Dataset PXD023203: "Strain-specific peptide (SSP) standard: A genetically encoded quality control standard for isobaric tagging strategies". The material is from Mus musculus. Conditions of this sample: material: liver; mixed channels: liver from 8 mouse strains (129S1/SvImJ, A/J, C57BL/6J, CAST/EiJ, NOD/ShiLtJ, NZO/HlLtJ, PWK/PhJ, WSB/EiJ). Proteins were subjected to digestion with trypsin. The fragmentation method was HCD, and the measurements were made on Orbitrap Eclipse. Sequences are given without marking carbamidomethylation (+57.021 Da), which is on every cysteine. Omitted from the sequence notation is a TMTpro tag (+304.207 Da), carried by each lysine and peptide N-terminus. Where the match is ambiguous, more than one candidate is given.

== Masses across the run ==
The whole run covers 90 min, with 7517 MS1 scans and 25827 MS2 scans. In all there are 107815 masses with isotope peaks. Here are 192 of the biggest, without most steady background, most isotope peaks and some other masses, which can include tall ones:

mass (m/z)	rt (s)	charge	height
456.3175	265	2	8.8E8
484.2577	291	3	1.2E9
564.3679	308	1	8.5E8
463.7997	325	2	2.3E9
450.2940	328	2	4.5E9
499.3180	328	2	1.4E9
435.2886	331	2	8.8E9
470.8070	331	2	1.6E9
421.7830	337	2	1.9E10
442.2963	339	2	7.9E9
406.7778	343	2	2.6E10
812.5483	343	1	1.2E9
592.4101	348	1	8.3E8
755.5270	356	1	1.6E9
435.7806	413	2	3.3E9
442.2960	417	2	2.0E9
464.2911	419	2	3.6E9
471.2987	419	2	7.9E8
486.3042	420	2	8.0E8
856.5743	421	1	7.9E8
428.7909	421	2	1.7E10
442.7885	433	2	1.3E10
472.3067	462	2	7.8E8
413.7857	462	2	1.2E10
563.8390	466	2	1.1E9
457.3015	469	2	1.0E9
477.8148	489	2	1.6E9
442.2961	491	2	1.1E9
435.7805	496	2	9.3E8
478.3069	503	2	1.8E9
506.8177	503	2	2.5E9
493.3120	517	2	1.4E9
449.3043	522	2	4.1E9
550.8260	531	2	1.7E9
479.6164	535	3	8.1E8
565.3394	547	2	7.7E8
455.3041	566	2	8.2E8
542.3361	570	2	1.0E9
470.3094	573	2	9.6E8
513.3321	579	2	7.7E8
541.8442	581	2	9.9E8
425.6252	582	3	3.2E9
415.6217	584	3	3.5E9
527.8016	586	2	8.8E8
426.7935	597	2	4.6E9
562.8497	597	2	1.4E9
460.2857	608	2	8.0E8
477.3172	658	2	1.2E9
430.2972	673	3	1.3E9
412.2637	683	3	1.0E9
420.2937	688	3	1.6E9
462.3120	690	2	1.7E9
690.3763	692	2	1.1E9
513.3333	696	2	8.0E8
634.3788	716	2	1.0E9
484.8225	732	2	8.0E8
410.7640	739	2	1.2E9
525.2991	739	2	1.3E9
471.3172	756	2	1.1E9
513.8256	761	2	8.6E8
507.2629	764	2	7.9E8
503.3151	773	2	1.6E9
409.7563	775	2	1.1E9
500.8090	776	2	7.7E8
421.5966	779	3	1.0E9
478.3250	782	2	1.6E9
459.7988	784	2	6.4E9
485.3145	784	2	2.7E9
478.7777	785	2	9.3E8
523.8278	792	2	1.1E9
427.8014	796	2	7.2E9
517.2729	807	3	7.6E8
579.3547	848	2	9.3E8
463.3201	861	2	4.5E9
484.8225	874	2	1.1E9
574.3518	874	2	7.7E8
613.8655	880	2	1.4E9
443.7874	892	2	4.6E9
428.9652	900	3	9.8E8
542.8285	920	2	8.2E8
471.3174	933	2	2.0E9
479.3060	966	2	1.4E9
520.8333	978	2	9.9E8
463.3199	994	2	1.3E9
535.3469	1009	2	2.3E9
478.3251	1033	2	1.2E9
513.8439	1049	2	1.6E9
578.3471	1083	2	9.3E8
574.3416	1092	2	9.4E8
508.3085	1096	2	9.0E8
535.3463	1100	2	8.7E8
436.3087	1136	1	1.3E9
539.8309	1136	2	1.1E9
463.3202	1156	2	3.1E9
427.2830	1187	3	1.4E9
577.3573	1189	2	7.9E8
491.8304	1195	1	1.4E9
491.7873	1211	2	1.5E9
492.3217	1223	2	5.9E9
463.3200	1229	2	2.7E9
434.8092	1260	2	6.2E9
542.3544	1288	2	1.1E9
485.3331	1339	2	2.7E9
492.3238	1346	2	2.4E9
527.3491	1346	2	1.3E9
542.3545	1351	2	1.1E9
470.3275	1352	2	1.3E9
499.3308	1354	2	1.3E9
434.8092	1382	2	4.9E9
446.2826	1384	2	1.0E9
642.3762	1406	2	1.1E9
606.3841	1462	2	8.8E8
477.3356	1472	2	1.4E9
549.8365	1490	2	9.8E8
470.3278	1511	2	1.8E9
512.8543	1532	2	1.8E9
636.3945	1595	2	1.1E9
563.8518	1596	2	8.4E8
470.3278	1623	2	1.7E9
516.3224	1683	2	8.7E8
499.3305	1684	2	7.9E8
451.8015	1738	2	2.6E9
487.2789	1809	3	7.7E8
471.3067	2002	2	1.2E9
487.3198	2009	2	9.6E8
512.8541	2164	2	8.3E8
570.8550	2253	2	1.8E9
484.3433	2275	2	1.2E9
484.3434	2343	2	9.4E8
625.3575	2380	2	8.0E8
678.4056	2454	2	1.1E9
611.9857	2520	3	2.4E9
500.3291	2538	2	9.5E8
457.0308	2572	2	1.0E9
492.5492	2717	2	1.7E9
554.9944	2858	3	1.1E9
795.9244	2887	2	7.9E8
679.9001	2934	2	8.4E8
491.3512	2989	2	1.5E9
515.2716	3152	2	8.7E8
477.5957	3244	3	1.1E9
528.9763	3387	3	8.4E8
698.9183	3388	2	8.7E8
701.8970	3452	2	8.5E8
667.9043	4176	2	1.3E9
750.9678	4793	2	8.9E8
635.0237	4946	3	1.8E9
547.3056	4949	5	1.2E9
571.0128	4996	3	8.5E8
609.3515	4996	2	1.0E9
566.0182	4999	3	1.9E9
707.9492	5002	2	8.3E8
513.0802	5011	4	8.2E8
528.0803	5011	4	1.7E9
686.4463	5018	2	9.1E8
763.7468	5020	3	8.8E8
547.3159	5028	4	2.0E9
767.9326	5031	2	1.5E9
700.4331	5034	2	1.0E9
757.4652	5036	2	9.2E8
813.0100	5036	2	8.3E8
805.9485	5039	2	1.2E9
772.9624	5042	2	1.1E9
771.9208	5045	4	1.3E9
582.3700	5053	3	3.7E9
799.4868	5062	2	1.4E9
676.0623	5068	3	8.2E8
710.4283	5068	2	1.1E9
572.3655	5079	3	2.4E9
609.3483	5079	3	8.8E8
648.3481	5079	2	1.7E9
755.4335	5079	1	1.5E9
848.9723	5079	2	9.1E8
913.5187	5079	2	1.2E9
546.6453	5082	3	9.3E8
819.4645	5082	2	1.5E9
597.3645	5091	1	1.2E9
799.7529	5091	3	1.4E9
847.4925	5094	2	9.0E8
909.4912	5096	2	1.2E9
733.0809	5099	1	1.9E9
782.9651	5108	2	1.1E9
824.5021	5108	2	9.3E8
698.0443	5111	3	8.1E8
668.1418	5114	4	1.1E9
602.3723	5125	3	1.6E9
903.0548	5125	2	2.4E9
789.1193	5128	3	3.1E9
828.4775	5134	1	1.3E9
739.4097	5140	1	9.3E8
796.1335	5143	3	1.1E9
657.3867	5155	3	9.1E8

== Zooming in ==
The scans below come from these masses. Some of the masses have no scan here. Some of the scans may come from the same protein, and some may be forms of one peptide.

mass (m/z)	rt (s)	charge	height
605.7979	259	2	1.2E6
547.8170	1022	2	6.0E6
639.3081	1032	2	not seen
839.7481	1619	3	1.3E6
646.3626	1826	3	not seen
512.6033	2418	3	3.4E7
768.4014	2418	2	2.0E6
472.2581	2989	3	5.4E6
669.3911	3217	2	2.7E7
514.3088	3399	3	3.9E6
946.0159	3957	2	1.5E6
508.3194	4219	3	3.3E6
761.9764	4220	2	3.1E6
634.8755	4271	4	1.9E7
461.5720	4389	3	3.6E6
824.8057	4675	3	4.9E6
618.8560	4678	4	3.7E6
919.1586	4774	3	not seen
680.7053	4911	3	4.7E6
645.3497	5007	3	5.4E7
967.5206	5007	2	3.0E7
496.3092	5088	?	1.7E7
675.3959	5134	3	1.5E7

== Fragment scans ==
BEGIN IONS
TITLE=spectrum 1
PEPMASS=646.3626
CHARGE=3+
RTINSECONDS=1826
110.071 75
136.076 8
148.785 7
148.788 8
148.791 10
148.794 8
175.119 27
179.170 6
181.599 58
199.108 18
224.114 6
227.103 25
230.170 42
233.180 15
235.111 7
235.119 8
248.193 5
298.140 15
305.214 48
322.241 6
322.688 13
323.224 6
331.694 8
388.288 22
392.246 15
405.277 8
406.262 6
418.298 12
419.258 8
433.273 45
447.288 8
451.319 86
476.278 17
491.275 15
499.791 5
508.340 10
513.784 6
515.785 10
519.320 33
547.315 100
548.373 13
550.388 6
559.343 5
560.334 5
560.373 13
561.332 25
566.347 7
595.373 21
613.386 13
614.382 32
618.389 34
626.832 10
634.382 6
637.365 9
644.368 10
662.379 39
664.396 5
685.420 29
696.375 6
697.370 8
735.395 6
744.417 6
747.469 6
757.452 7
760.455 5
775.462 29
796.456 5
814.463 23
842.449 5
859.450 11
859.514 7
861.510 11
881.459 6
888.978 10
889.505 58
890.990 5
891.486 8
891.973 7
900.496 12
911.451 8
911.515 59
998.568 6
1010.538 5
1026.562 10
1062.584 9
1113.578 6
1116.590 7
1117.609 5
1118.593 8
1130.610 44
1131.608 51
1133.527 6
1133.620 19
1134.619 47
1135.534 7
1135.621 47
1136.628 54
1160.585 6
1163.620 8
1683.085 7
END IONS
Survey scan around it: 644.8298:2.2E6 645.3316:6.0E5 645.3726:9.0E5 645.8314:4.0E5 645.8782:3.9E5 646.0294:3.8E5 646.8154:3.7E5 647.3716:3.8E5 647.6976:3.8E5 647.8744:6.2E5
Peaks accounted for: 451.32 y1 +K | 614.38 y2 +Y | 685.42 y3 +A | 814.46 y4 +E | 911.52 y5 +P | 433.27 b1 +Q | 561.33 b2 +Q | 662.38 b3 +T | 775.46 b4 +L | 889.51 b5 +N | 1026.56 b6 +H | 513.78 b6^2 | 626.83 b8^2 +PE | 796.46 y4-H2O | 515.79 y6-H2O^2 | 644.37 b3-H2O | 757.45 b4-H2O | 405.28 a1 | 634.38 a3 | 747.47 a4 | 861.51 a5 | 998.57 a6 | 298.14 int(PEA) | 110.07 immonium H | 136.08 immonium Y | 305.21 whole tag
Suggested sequence: QQTLNHPEAYK (high, 99%)
Protein: DBIRD complex subunit ZNF326 (Znf326, O88291)

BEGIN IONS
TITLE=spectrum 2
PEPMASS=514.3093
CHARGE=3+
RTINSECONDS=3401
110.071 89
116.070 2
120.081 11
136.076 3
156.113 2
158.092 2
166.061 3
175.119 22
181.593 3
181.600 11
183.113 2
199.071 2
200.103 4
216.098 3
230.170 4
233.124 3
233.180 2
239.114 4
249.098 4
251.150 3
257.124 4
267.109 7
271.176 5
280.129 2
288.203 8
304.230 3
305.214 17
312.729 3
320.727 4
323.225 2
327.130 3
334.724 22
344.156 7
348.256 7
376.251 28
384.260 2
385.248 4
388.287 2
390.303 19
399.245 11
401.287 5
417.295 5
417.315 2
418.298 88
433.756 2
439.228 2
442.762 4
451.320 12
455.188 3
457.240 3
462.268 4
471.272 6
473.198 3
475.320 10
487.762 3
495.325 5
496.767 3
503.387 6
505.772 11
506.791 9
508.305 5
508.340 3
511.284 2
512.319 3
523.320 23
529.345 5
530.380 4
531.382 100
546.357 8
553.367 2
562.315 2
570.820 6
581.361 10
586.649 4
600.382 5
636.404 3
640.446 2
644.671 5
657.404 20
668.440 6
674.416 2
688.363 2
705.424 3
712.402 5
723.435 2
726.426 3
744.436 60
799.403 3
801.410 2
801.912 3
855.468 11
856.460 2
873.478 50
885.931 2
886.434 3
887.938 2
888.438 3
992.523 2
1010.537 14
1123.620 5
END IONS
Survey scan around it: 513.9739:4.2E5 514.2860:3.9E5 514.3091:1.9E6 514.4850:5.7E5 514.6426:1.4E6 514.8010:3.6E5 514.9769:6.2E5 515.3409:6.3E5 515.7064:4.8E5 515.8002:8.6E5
Peaks accounted for: 175.12 y1 +R | 288.20 y2 +L | 401.29 y3 +I | 529.35 y4 +Q | 600.38 y5 +A | 657.40 y6 +G | 744.44 y7 +S | 873.48 y8 +E | 1010.54 y9 +H | 505.77 y9^2 | 1123.62 y10 +I | 562.32 y10^2 | 418.30 b1 +I | 531.38 b2 +I | 668.44 b3 +H | 334.72 b3^2 | 399.25 b4^2 +E | 442.76 b5^2 +S | 471.27 b6^2 +G | 506.79 b7^2 +A | 570.82 b8^2 +Q | 158.09 y1-NH3 | 271.18 y2-NH3 | 384.26 y3-NH3 | 512.32 y4-NH3 | 726.43 y7-H2O | 855.47 y8-H2O | 992.52 y9-H2O | 496.77 y9-H2O^2 | 433.76 b5-H2O^2 | 462.27 b6-H2O^2 | 390.30 a1 | 503.39 a2 | 640.45 a3 | 508.31 p-H2O^3 | 200.10 int(AQ) | 216.10 int(SGA) | 239.11 int(HE-CO) | 249.10 int(HE-H2O) | 251.15 int(IH) | 257.12 int(GAQ) | 267.11 int(HE) | 344.16 int(SGAQ) | 110.07 immonium H | 305.21 whole tag
Suggested sequence: IIHESGAQILR (high, 99%)
Protein: Aspartate dehydrogenase domain-containing protein (Aspdh, Q9DCQ2)

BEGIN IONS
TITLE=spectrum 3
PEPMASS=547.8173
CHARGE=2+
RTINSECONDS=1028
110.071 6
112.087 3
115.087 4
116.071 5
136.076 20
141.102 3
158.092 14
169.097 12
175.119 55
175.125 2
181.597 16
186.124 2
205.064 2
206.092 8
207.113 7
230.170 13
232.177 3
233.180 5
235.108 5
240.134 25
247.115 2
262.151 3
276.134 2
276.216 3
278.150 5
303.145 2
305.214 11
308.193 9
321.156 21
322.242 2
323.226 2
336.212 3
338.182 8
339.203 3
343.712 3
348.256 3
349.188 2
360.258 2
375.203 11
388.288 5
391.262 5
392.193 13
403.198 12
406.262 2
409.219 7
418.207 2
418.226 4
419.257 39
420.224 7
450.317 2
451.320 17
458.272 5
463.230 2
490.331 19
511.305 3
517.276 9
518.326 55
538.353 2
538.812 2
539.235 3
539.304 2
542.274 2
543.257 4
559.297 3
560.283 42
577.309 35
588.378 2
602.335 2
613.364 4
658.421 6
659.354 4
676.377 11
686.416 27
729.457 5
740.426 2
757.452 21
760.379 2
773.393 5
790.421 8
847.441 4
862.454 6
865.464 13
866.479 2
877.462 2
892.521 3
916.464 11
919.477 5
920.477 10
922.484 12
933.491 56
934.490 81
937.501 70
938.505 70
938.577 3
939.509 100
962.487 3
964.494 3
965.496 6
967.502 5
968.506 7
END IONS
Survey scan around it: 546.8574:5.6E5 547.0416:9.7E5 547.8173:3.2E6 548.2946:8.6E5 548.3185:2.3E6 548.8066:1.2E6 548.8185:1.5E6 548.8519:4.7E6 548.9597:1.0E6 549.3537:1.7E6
Peaks accounted for: 175.12 y1 +R | 338.18 y2 +Y | 409.22 y3 +A | 577.31 y5 +PA | 676.38 y6 +V | 419.26 b1 +N | 518.33 b2 +V | 686.42 b4 +PA | 757.45 b5 +A | 158.09 y1-NH3 | 321.16 y2-NH3 | 392.19 y3-NH3 | 463.23 y4-NH3 | 560.28 y5-NH3 | 659.35 y6-NH3 | 740.43 b5-NH3 | 391.26 a1 | 490.33 a2 | 658.42 a4 | 729.46 a5 | 538.81 p-H2O^2 | 539.30 p-NH3^2 | 240.13 int(PAA) | 339.20 int(VPAA) | 403.20 int(PAAY) | 112.09 immonium R-NH3 | 136.08 immonium Y | 305.21 whole tag
Suggested sequence: NVPAAYR (high, 99%)
Protein: Cation-dependent mannose-6-phosphate receptor (M6pr, P24668)

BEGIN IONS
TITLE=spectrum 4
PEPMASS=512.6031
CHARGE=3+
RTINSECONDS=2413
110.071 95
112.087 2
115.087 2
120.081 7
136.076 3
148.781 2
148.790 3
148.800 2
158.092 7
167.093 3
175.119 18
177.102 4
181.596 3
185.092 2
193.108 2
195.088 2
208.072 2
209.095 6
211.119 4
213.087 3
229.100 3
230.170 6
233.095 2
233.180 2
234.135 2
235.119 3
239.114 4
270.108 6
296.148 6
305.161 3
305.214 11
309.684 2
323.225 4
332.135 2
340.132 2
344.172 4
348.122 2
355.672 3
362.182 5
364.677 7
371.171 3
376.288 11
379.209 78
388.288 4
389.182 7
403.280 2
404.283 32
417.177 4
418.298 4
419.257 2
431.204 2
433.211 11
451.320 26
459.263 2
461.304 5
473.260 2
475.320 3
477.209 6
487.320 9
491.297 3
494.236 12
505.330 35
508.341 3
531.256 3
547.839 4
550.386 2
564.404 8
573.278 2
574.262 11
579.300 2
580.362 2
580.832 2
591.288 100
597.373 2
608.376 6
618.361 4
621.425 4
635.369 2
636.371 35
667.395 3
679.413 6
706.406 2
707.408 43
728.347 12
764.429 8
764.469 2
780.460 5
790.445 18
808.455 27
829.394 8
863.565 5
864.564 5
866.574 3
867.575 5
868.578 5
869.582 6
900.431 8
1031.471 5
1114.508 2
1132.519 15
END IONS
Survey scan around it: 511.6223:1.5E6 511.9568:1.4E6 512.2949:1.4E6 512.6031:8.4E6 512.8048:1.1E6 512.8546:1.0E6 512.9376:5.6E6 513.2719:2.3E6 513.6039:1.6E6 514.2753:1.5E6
Peaks accounted for: 175.12 y1 +R | 379.21 y3 +GF | 494.24 y4 +D | 591.29 y5 +P | 296.15 y5^2 | 728.35 y6 +H | 364.68 y6^2 | 829.39 y7 +T | 900.43 y8 +A | 1031.47 y9 +M | 1132.52 y10 +T | 404.28 b1 +V | 505.33 b2 +T | 636.37 b3 +M | 707.41 b4 +A | 808.46 b5 +T | 473.26 b6^2 +H | 579.30 b8^2 +PD | 158.09 y1-NH3 | 305.16 y2-NH3 | 362.18 y3-NH3 | 181.60 y3-NH3^2 | 477.21 y4-NH3 | 573.28 y5-H2O | 574.26 y5-NH3 | 355.67 y6-H2O^2 | 1114.51 y10-H2O | 487.32 b2-H2O | 618.36 b3-H2O | 790.45 b5-H2O | 376.29 a1 | 608.38 a3 | 679.41 a4 | 780.46 a5 | 185.09 int(PD-CO) | 211.12 int(TH-CO) | 213.09 int(PD) | 233.10 int(TM) | 235.12 int(HP) | 239.11 int(TH) | 270.11 int(PDG) | 417.18 int(PDGF) | 110.07 immonium H | 112.09 immonium R-NH3 | 120.08 immonium F | 305.21 whole tag
Suggested sequence: VTMATHPDGFR (high, 99%)
Protein: Aspartate dehydrogenase domain-containing protein (Aspdh, Q9DCQ2)

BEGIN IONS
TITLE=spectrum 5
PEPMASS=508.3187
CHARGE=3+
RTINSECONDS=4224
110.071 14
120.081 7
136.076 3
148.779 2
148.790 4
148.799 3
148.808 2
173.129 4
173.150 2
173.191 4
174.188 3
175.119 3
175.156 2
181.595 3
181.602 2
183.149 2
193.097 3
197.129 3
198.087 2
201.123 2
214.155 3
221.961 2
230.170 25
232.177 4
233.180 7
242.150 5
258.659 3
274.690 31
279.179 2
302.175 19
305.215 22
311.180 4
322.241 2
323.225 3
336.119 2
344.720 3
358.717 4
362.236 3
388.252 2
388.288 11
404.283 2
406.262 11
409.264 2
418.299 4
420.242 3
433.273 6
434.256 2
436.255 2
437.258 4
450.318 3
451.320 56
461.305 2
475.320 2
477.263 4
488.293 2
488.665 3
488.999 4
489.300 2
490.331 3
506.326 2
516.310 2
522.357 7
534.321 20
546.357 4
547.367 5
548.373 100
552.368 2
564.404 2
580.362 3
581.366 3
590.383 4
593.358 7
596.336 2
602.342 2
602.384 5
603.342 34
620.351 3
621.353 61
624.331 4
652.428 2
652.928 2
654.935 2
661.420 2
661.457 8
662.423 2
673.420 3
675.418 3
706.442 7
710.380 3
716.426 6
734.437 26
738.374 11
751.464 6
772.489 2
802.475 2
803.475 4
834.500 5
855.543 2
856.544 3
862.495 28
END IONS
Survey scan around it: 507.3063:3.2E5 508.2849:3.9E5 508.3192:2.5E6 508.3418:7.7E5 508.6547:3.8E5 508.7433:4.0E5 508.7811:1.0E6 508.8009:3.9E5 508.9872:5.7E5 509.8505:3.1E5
Peaks accounted for: 451.32 y1 +K | 548.37 y2 +P | 274.69 y2^2 | 661.46 y3 +L | 406.26 b1 +T | 534.32 b2 +Q | 621.35 b3 +S | 734.44 b4 +L | 862.50 b5 +Q | 772.49 y4-NH3 | 516.31 b2-H2O | 603.34 b3-H2O | 716.43 b4-H2O | 506.33 a2 | 593.36 a3 | 706.44 a4 | 834.50 a5 | 173.13 int(SL-CO) | 201.12 int(SL) | 214.16 int(LQ-CO) | 242.15 int(LQ) | 305.22 whole tag
Suggested sequence: TQSLQLPK (high, 99%)
Protein: Threonine synthase-like 2 (Thnsl2, Q80W22)

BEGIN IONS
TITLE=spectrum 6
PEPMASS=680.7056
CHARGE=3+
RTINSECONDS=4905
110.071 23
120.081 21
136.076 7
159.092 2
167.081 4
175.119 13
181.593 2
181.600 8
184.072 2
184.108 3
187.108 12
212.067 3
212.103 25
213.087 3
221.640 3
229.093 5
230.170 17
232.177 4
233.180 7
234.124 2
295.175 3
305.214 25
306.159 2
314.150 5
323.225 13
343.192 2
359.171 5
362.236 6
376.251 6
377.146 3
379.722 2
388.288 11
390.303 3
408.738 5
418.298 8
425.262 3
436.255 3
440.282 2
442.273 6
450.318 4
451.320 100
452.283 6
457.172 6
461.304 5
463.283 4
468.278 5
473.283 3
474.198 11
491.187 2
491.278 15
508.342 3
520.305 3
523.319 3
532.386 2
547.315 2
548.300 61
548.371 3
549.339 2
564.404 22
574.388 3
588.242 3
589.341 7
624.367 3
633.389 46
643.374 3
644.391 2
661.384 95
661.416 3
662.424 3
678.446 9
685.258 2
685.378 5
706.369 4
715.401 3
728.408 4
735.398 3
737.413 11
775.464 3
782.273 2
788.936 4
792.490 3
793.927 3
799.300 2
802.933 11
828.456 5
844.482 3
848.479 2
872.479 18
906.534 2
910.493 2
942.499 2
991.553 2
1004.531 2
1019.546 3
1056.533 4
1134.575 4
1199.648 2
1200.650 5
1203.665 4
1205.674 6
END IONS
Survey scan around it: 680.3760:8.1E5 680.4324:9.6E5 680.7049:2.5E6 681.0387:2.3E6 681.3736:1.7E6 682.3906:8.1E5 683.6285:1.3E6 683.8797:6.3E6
Peaks accounted for: 451.32 y1 +K | 564.40 y2 +I | 678.45 y3 +N | 792.49 y4 +N | 906.53 y5 +N | 362.24 b1 +G | 491.28 b2 +E | 548.30 b3 +G | 661.38 b4 +L | 872.48 b6 +PN | 1019.55 b7 +F | 1134.58 b8 +D | 661.42 y3-NH3 | 775.46 y4-NH3 | 1004.53 y6-NH3 | 643.37 b4-H2O | 463.28 a2 | 520.31 a3 | 633.39 a4 | 844.48 a6 | 991.55 a7 | 184.11 int(PN-CO) | 212.10 int(PN) | 229.09 int(NN) | 359.17 int(PNF) | 377.15 int(NFD) | 474.20 int(PNFD) | 491.19 int(NFDN) | 588.24 int(PNFDN) | 120.08 immonium F | 305.21 whole tag
Suggested sequence: GEGLPNFDNNNIK (high, 99%)
Protein: DnaJ homolog subfamily B member 11 (Dnajb11, Q99KV1)

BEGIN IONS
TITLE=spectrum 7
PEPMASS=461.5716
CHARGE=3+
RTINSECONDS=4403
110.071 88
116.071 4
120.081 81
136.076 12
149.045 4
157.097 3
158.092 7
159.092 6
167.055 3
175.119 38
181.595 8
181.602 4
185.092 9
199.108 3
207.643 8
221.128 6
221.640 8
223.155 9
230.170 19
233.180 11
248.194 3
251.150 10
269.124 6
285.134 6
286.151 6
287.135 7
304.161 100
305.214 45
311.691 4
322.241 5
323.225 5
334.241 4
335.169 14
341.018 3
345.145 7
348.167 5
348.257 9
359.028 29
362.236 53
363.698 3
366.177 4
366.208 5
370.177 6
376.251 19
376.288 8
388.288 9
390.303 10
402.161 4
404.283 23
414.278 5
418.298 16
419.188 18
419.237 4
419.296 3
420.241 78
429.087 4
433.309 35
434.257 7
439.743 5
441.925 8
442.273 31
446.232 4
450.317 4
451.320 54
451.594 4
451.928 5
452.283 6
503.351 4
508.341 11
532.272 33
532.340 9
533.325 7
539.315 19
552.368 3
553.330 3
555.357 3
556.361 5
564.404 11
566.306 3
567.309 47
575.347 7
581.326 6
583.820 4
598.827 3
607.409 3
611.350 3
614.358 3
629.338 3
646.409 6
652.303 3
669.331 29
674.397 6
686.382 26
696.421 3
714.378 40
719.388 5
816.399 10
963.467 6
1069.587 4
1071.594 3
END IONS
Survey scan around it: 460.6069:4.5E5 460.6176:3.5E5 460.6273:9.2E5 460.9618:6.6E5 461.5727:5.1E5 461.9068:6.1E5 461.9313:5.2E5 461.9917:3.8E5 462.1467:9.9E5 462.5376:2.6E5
Peaks accounted for: 175.12 y1 +R | 304.16 y2 +E | 419.19 y3 +D | 532.27 y4 +L | 669.33 y5 +H | 335.17 y5^2 | 816.40 y6 +F | 963.47 y7 +F | 420.24 b1 +D | 567.31 b2 +F | 714.38 b3 +F | 158.09 y1-NH3 | 286.15 y2-H2O | 287.14 y2-NH3 | 402.16 y3-NH3 | 652.30 y5-NH3 | 539.32 a2 | 686.38 a3 | 223.16 int(HL-CO) | 251.15 int(HL) | 285.13 int(FH) | 366.18 int(HLD) | 110.07 immonium H | 120.08 immonium F | 305.21 whole tag
Suggested sequence: DFFHLDER (high, 99%)
Protein: Alpha-2-antiplasmin (Serpinf2, Q61247)

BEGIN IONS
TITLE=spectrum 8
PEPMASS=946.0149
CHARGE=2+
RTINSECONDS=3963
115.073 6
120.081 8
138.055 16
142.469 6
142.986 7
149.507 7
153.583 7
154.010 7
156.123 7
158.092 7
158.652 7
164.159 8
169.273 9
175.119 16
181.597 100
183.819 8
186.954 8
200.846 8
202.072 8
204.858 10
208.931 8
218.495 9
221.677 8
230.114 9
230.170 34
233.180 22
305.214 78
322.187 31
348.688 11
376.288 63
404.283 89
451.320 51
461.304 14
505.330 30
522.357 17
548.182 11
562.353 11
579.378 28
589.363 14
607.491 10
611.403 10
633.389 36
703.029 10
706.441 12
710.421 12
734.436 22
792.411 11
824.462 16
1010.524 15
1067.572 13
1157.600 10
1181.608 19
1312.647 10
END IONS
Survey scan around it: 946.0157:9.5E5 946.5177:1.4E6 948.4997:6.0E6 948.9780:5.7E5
Peaks accounted for: 451.32 y1 +K | 579.38 y2 +Q | 710.42 y3 +M | 824.46 y4 +N | 1010.52 y6 +GE | 1157.60 y7 +F | 404.28 b1 +V | 505.33 b2 +T | 633.39 b3 +Q | 734.44 b4 +T | 1067.57 b7 +FGE | 1181.61 b8 +N | 1312.65 b9 +M | 562.35 y2-NH3 | 376.29 a1 | 706.44 a4 | 230.11 int(TQ) | 120.08 immonium F | 305.21 whole tag
Suggested sequence: VTQTFGENMQK (high, 99%)
Protein: Apolipoprotein A-IV (Apoa4, P06728)

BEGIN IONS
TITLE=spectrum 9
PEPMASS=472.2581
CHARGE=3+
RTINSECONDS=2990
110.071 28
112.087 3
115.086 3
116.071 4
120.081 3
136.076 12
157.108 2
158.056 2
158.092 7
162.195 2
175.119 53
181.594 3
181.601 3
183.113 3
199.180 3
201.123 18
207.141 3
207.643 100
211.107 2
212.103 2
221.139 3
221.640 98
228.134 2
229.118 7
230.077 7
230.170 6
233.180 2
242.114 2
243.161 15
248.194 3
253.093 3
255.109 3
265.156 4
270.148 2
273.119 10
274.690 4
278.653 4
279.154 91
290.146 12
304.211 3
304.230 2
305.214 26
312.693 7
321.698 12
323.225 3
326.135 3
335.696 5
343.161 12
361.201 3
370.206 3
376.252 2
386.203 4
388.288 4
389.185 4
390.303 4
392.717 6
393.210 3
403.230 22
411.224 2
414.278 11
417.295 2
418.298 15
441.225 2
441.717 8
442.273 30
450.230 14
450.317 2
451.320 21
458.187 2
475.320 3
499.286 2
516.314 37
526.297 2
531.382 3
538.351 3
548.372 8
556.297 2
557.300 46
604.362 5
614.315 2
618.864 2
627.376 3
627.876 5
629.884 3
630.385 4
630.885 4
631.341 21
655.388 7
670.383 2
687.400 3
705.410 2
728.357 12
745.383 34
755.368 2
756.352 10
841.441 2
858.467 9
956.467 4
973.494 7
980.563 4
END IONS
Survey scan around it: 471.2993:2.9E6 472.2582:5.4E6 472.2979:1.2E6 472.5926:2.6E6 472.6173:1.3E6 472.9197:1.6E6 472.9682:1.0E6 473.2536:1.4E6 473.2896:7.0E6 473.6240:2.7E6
Peaks accounted for: 175.12 y1 +R | 290.15 y2 +D | 403.23 y3 +I | 516.31 y4 +L | 631.34 y5 +D | 745.38 y6 +N | 858.47 y7 +L | 973.49 y8 +D | 442.27 b1 +H | 221.64 b1^2 | 557.30 b2 +D | 279.15 b2^2 | 670.38 b3 +L | 335.70 b3^2 | 392.72 b4^2 +N | 450.23 b5^2 +D | 157.11 y1-H2O | 158.09 y1-NH3 | 273.12 y2-NH3 | 386.20 y3-NH3 | 499.29 y4-NH3 | 614.32 y5-NH3 | 728.36 y6-NH3 | 841.44 y7-NH3 | 956.47 y8-NH3 | 270.15 b2-H2O^2 | 441.23 b5-H2O^2 | 441.72 b5-NH3^2 | 414.28 a1 | 201.12 int(DL-CO) | 228.13 int(LN) | 229.12 int(DL) | 230.08 int(ND) | 343.16 int(DLN) | 458.19 int(DLND) | 110.07 immonium H | 112.09 immonium R-NH3 | 305.21 whole tag
Suggested sequence: HDLNDLIDR (high, 99%)
Protein: Threonine synthase-like 2 (Thnsl2, Q80W22)

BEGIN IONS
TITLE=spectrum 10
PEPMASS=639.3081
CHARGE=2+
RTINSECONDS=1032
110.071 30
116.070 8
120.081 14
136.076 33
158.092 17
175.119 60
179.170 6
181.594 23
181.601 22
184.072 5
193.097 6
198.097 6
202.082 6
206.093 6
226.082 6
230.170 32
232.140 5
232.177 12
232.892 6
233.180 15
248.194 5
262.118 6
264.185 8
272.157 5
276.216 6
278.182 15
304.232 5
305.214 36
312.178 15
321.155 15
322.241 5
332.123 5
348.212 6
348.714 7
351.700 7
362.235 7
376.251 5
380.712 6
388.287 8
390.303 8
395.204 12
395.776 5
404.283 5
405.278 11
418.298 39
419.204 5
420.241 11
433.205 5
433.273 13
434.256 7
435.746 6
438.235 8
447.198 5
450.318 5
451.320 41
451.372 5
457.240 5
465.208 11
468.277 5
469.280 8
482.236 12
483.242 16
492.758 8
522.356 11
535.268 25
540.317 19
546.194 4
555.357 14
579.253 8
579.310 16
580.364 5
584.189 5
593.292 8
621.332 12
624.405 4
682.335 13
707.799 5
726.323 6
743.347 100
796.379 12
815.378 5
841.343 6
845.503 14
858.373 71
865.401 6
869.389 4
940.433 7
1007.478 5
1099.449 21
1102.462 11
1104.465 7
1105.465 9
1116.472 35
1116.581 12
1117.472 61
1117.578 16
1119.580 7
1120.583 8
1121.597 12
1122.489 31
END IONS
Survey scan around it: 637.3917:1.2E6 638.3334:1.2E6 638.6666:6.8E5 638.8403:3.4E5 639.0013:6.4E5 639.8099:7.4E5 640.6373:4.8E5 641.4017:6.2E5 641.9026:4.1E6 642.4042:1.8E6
Peaks accounted for: 175.12 y1 +R | 395.20 y3 +GY | 482.24 y4 +S | 743.35 y6 +FN | 858.37 y7 +D | 420.24 b1 +D | 535.27 b2 +D | 682.34 b3 +F | 796.38 b4 +N | 940.43 b6 +SG | 158.09 y1-NH3 | 321.16 y2-NH3 | 465.21 y4-NH3 | 579.25 y5-NH3 | 726.32 y6-NH3 | 841.34 y7-NH3 | 865.40 b5-H2O | 120.08 immonium F | 136.08 immonium Y | 305.21 whole tag
Suggested sequence: DDFNSGYR (high, 99%)
Protein: Eukaryotic translation initiation factor 4H (Eif4h, Q9WUK2)

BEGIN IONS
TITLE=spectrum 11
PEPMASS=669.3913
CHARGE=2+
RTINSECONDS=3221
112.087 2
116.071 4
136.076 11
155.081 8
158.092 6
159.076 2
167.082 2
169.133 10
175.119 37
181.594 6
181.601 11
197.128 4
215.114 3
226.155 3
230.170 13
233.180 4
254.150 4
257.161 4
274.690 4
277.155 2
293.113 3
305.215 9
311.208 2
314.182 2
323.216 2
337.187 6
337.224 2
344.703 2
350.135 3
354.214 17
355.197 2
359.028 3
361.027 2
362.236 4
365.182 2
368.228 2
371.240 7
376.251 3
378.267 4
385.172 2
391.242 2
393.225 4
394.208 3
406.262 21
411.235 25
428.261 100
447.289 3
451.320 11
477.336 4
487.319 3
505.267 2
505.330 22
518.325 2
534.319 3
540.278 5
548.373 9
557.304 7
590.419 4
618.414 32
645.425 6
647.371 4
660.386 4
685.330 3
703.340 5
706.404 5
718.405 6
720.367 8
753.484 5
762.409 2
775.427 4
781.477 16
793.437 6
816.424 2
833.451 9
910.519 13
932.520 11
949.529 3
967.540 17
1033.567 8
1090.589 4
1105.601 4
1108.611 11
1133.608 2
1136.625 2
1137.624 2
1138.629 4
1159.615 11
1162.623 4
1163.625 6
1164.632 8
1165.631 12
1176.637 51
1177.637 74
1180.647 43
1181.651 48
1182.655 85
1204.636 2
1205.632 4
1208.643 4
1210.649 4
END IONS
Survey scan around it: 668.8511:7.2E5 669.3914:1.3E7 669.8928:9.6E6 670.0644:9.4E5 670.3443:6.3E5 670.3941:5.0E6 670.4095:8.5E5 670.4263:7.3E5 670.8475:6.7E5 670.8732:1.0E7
Peaks accounted for: 175.12 y1 +R | 371.24 y3 +PV | 428.26 y4 +G | 557.30 y5 +E | 720.37 y6 +Y | 833.45 y7 +L | 932.52 y8 +V | 406.26 b1 +T | 505.33 b2 +V | 618.41 b3 +L | 781.48 b4 +Y | 910.52 b5 +E | 967.54 b6 +G | 158.09 y1-NH3 | 257.16 y2-NH3 | 354.21 y3-NH3 | 411.24 y4-NH3 | 540.28 y5-NH3 | 703.34 y6-NH3 | 816.42 y7-NH3 | 487.32 b2-H2O | 949.53 b6-H2O | 378.27 a1 | 477.34 a2 | 590.42 a3 | 753.48 a4 | 660.39 p-H2O^2 | 254.15 int(GPV) | 350.14 int(YEG) | 505.27 int(VLYE) | 112.09 immonium R-NH3 | 136.08 immonium Y | 305.22 whole tag
Suggested sequence: TVLYEGPVR (high, 99%)
Protein: Aspartate dehydrogenase domain-containing protein (Aspdh, Q9DCQ2)

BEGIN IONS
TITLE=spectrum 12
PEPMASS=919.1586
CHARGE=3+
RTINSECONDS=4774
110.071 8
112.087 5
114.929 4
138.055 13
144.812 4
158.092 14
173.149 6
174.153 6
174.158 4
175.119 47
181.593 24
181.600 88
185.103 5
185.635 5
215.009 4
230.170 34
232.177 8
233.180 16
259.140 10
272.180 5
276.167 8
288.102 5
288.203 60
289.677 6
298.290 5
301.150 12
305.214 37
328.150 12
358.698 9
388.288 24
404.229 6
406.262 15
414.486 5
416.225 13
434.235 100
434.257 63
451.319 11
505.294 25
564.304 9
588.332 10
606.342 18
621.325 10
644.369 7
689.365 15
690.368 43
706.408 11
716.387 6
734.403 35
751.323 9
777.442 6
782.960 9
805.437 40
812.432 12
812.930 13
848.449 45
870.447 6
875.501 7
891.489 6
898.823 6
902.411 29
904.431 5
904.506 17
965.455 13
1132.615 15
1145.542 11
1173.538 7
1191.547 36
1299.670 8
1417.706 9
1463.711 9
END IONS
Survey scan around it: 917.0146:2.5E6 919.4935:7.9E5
Peaks accounted for: 175.12 y1 +R | 276.17 y2 +T | 434.24 y4 +AS | 751.32 y7 +S[Formyl]SD | 965.46 y9 +TL | 1191.55 y11 +PE | 812.43 y12^2 +K | 434.26 b1 +E | 505.29 b2 +A | 606.34 b3 +T | 734.40 b4 +Q | 805.44 b5 +A | 904.51 b6 +V | 1132.62 b8 +LD | 782.96 b9^2 +K | 158.09 y1-NH3 | 259.14 y2-NH3 | 416.23 y4-H2O | 1173.54 y11-H2O | 588.33 b3-H2O | 716.39 b4-H2O | 406.26 a1 | 706.41 a4 | 777.44 a5 | 301.15 int(ATQ) | 328.15 int(PET) | 112.09 immonium R-NH3 | 305.21 whole tag | 812.93 y12^2 M+1
Suggested sequence: EATQAVLDKPETLS[Formyl]SDASTR (low, 45%) / EATQAVLDKPETLSS[Formyl]DASTR (low, 45%)
Protein: Very long-chain specific acyl-CoA dehydrogenase, mitochondrial (Acadvl, P50544)

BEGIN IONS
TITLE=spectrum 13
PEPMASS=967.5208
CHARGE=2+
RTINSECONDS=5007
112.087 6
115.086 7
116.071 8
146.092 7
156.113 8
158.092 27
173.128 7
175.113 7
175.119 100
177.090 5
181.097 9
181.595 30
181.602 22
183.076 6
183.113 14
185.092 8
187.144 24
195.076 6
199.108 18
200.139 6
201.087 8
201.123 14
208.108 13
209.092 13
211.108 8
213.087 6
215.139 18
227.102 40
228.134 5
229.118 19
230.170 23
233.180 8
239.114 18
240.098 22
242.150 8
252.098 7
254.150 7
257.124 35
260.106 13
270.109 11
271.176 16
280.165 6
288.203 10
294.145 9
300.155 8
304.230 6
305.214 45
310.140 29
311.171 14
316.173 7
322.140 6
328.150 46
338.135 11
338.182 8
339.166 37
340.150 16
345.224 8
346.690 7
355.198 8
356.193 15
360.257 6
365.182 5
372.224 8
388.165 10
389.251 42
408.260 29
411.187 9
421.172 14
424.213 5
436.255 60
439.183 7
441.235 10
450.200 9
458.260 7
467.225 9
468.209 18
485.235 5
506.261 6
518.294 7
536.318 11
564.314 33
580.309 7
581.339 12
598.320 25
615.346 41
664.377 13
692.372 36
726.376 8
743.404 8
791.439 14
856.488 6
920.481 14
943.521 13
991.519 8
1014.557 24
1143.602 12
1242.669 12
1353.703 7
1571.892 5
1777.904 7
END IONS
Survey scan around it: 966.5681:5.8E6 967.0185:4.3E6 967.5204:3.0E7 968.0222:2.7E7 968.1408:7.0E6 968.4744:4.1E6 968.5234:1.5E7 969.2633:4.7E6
Peaks accounted for: 175.12 y1 +R | 288.20 y2 +L | 389.25 y3 +T | 518.29 y4 +E | 615.35 y5 +P | 743.40 y6 +Q | 856.49 y7 +L | 943.52 y8 +S | 1014.56 y9 +A | 1143.60 y10 +E | 1242.67 y11 +V | 436.26 b1 +M | 564.31 b2 +Q | 692.37 b3 +Q | 791.44 b4 +V | 920.48 b5 +E | 991.52 b6 +A | 158.09 y1-NH3 | 271.18 y2-NH3 | 372.22 y3-NH3 | 598.32 y5-NH3 | 726.38 y6-NH3 | 1353.70 y12-NH3 | 408.26 a1 | 536.32 a2 | 664.38 a3 | 300.16 int(VEA) | 310.14 int(PET-H2O) | 328.15 int(PET) | 356.19 int(QQV) | 441.24 int(PETL) | 485.24 int(QQVE) | 112.09 immonium R-NH3 | 305.21 whole tag
Suggested sequence: MQQVEASLQPETLR (high, 99%)
Protein: Serine protease inhibitor A3K (Serpina3k, P07759) (or a close relative)

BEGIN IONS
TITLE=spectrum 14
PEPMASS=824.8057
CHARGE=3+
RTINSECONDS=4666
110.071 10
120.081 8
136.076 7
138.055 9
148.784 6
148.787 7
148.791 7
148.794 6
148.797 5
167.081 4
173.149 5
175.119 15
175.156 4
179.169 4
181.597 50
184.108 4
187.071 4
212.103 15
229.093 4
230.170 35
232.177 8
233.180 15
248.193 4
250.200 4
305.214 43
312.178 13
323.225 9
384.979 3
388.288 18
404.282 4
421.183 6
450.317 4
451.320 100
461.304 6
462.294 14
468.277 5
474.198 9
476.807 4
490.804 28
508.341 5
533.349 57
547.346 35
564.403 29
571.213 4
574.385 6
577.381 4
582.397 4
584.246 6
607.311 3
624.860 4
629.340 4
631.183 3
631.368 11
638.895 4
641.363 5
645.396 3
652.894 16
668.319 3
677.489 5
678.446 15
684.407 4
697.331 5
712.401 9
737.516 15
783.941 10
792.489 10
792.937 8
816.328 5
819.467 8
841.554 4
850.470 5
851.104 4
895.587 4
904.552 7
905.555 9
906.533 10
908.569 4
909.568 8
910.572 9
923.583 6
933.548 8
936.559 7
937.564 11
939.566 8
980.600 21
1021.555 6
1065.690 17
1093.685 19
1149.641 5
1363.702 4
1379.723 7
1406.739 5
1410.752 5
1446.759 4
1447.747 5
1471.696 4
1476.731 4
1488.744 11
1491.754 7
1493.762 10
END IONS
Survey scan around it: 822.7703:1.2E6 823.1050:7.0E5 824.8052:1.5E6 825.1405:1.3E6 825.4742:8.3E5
Against scan 6, this peptide measures about 432.30 Da heavier. Shared peaks include scan 6's y1, y2, y3, y4 and y5. Moved by the same mass: scan 6's b2 to 923.58 (b3 here), b3 to 980.60 (b4 here), b4 to 1093.69 (b5 here).
Peaks accounted for: 451.32 y1 +K | 564.40 y2 +I | 678.45 y3 +N | 792.49 y4 +N | 906.53 y5 +N | 1021.56 y6 +D | 1379.72 y9 +PNF | 737.52 b1 +K | 923.58 b3 +GE | 462.29 b3^2 | 980.60 b4 +G | 490.80 b4^2 | 1093.69 b5 +L | 547.35 b5^2 | 652.89 b7^2 +PN | 783.94 b9^2 +FD | 895.59 a3 | 1065.69 a5 | 474.20 int(PNFD) | 120.08 immonium F | 305.21 whole tag
Suggested sequence: KGEGLPNFDNNNIK (high, 99%)
Protein: DnaJ homolog subfamily B member 11 (Dnajb11, Q99KV1)

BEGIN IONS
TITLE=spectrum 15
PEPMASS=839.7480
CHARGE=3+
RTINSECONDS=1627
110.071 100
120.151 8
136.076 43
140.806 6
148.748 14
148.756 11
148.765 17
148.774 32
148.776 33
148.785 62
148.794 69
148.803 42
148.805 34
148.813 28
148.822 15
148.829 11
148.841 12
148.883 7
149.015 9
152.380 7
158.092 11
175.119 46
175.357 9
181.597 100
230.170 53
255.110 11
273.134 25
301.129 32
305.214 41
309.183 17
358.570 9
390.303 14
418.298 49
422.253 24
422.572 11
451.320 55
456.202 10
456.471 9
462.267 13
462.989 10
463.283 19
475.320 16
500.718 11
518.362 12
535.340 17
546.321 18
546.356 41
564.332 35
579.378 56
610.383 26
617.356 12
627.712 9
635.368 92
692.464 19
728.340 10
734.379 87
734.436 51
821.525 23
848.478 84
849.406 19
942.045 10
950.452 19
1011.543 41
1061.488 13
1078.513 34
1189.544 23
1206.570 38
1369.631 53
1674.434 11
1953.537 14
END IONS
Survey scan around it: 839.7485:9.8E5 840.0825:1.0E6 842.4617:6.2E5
Peaks accounted for: 175.12 y1 +R | 462.27 y4 +SSI | 734.38 y7 +SGQ | 849.41 y8 +D | 950.45 y9 +T | 1078.51 y10 +Q | 1206.57 y11 +Q | 1369.63 y12 +Y | 463.28 b2 +SA | 564.33 b3 +T | 635.37 b4 +A | 734.44 b5 +V | 848.48 b6 +N | 1011.54 b7 +Y | 158.09 y1-NH3 | 1061.49 y10-NH3 | 1189.54 y11-NH3 | 546.32 b3-H2O | 617.36 b4-H2O | 273.13 int(YH-CO) | 301.13 int(YH) | 110.07 immonium H | 136.08 immonium Y | 305.21 whole tag
Suggested sequence: SATAVNYHYQQTDSGQSSIR (high, 99%)
Protein: Threonine synthase-like 2 (Thnsl2, Q80W22)

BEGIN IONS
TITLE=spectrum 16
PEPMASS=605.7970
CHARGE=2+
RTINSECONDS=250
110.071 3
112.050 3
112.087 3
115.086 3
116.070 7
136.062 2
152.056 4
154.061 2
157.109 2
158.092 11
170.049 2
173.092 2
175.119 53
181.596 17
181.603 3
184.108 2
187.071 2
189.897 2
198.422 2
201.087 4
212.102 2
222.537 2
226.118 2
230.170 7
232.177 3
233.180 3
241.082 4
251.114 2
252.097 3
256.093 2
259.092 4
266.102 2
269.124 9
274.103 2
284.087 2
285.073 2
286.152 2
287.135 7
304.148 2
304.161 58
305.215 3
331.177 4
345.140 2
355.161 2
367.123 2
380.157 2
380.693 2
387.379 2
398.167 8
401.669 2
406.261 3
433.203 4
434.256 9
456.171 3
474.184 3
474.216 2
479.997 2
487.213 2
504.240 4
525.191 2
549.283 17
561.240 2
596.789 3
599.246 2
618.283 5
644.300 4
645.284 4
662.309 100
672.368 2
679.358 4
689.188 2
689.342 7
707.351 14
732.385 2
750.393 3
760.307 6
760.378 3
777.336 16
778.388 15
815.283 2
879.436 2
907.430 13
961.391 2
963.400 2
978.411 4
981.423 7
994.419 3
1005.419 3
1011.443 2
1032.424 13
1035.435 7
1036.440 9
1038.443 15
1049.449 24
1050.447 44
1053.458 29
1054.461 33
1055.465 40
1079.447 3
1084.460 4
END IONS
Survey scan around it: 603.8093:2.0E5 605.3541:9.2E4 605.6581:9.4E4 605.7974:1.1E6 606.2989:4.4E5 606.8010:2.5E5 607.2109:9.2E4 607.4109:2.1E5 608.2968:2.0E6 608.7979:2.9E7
Peaks accounted for: 175.12 y1 +R | 304.16 y2 +E | 433.20 y3 +E | 504.24 y4 +A | 662.31 y6 +GT | 777.34 y7 +D | 434.26 b1 +E | 549.28 b2 +D | 707.35 b4 +GT | 778.39 b5 +A | 907.43 b6 +E | 157.11 y1-H2O | 158.09 y1-NH3 | 286.15 y2-H2O | 287.14 y2-NH3 | 487.21 y4-NH3 | 644.30 y6-H2O | 645.28 y6-NH3 | 760.31 y7-NH3 | 689.34 b4-H2O | 760.38 b5-H2O | 406.26 a1 | 679.36 a4 | 750.39 a5 | 879.44 a6 | 596.79 p-H2O^2 | 173.09 int(TA) | 201.09 int(AE) | 241.08 int(EE-H2O) | 256.09 int(DGT-H2O) | 259.09 int(EE) | 274.10 int(DGT) | 345.14 int(DGTA) | 112.09 immonium R-NH3 | 305.22 whole tag
Suggested sequence: EDGTAEER (high, 99%)
Protein: GPI-anchor transamidase (Pigk, Q9CXY9)

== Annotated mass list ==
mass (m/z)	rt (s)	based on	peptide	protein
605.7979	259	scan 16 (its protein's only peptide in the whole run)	EDGTAEER	Pigk (rests on one peptide)
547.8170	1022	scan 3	NVPAAYR	M6pr
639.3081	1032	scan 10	DDFNSGYR	Eif4h
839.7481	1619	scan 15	SATAVNYHYQQTDSGQSSIR	Thnsl2
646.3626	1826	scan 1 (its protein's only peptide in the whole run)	QQTLNHPEAYK	Znf326 (rests on one peptide)
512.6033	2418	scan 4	VTMATHPDGFR	Aspdh
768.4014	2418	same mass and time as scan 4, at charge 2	VTMATHPDGFR	Aspdh
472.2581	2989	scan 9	HDLNDLIDR	Thnsl2
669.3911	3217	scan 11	TVLYEGPVR	Aspdh
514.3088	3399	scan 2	IIHESGAQILR	Aspdh
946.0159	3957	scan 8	VTQTFGENMQK	Apoa4
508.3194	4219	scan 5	TQSLQLPK	Thnsl2
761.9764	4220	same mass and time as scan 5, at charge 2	TQSLQLPK	Thnsl2
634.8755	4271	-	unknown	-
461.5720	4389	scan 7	DFFHLDER	Serpinf2
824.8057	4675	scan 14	KGEGLPNFDNNNIK	Dnajb11
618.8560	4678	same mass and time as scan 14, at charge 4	KGEGLPNFDNNNIK	Dnajb11
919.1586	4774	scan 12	EATQAVLDKPETLS[Formyl]SDASTR (site uncertain)	Acadvl
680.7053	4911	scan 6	GEGLPNFDNNNIK	Dnajb11
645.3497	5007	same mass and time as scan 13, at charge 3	MQQVEASLQPETLR	Serpina3k (or a close relative)
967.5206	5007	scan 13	MQQVEASLQPETLR	Serpina3k (or a close relative)
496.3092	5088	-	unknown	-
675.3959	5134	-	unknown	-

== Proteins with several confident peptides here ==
- Scans 2, 4 and 11: 3 peptides of Aspartate dehydrogenase domain-containing protein (Aspdh, Q9DCQ2). These scans cover residues 83-93, 152-162 and 177-185 of its 287 residues.
- Scans 5, 9 and 15: 3 peptides of Threonine synthase-like 2 (Thnsl2, Q80W22). These scans cover residues 71-79, 347-354 and 393-412 of its 483 residues.
- Scans 6 and 14: 2 peptides of DnaJ homolog subfamily B member 11 (Dnajb11, Q99KV1). These scans cover residues 302-315 of its 358 residues.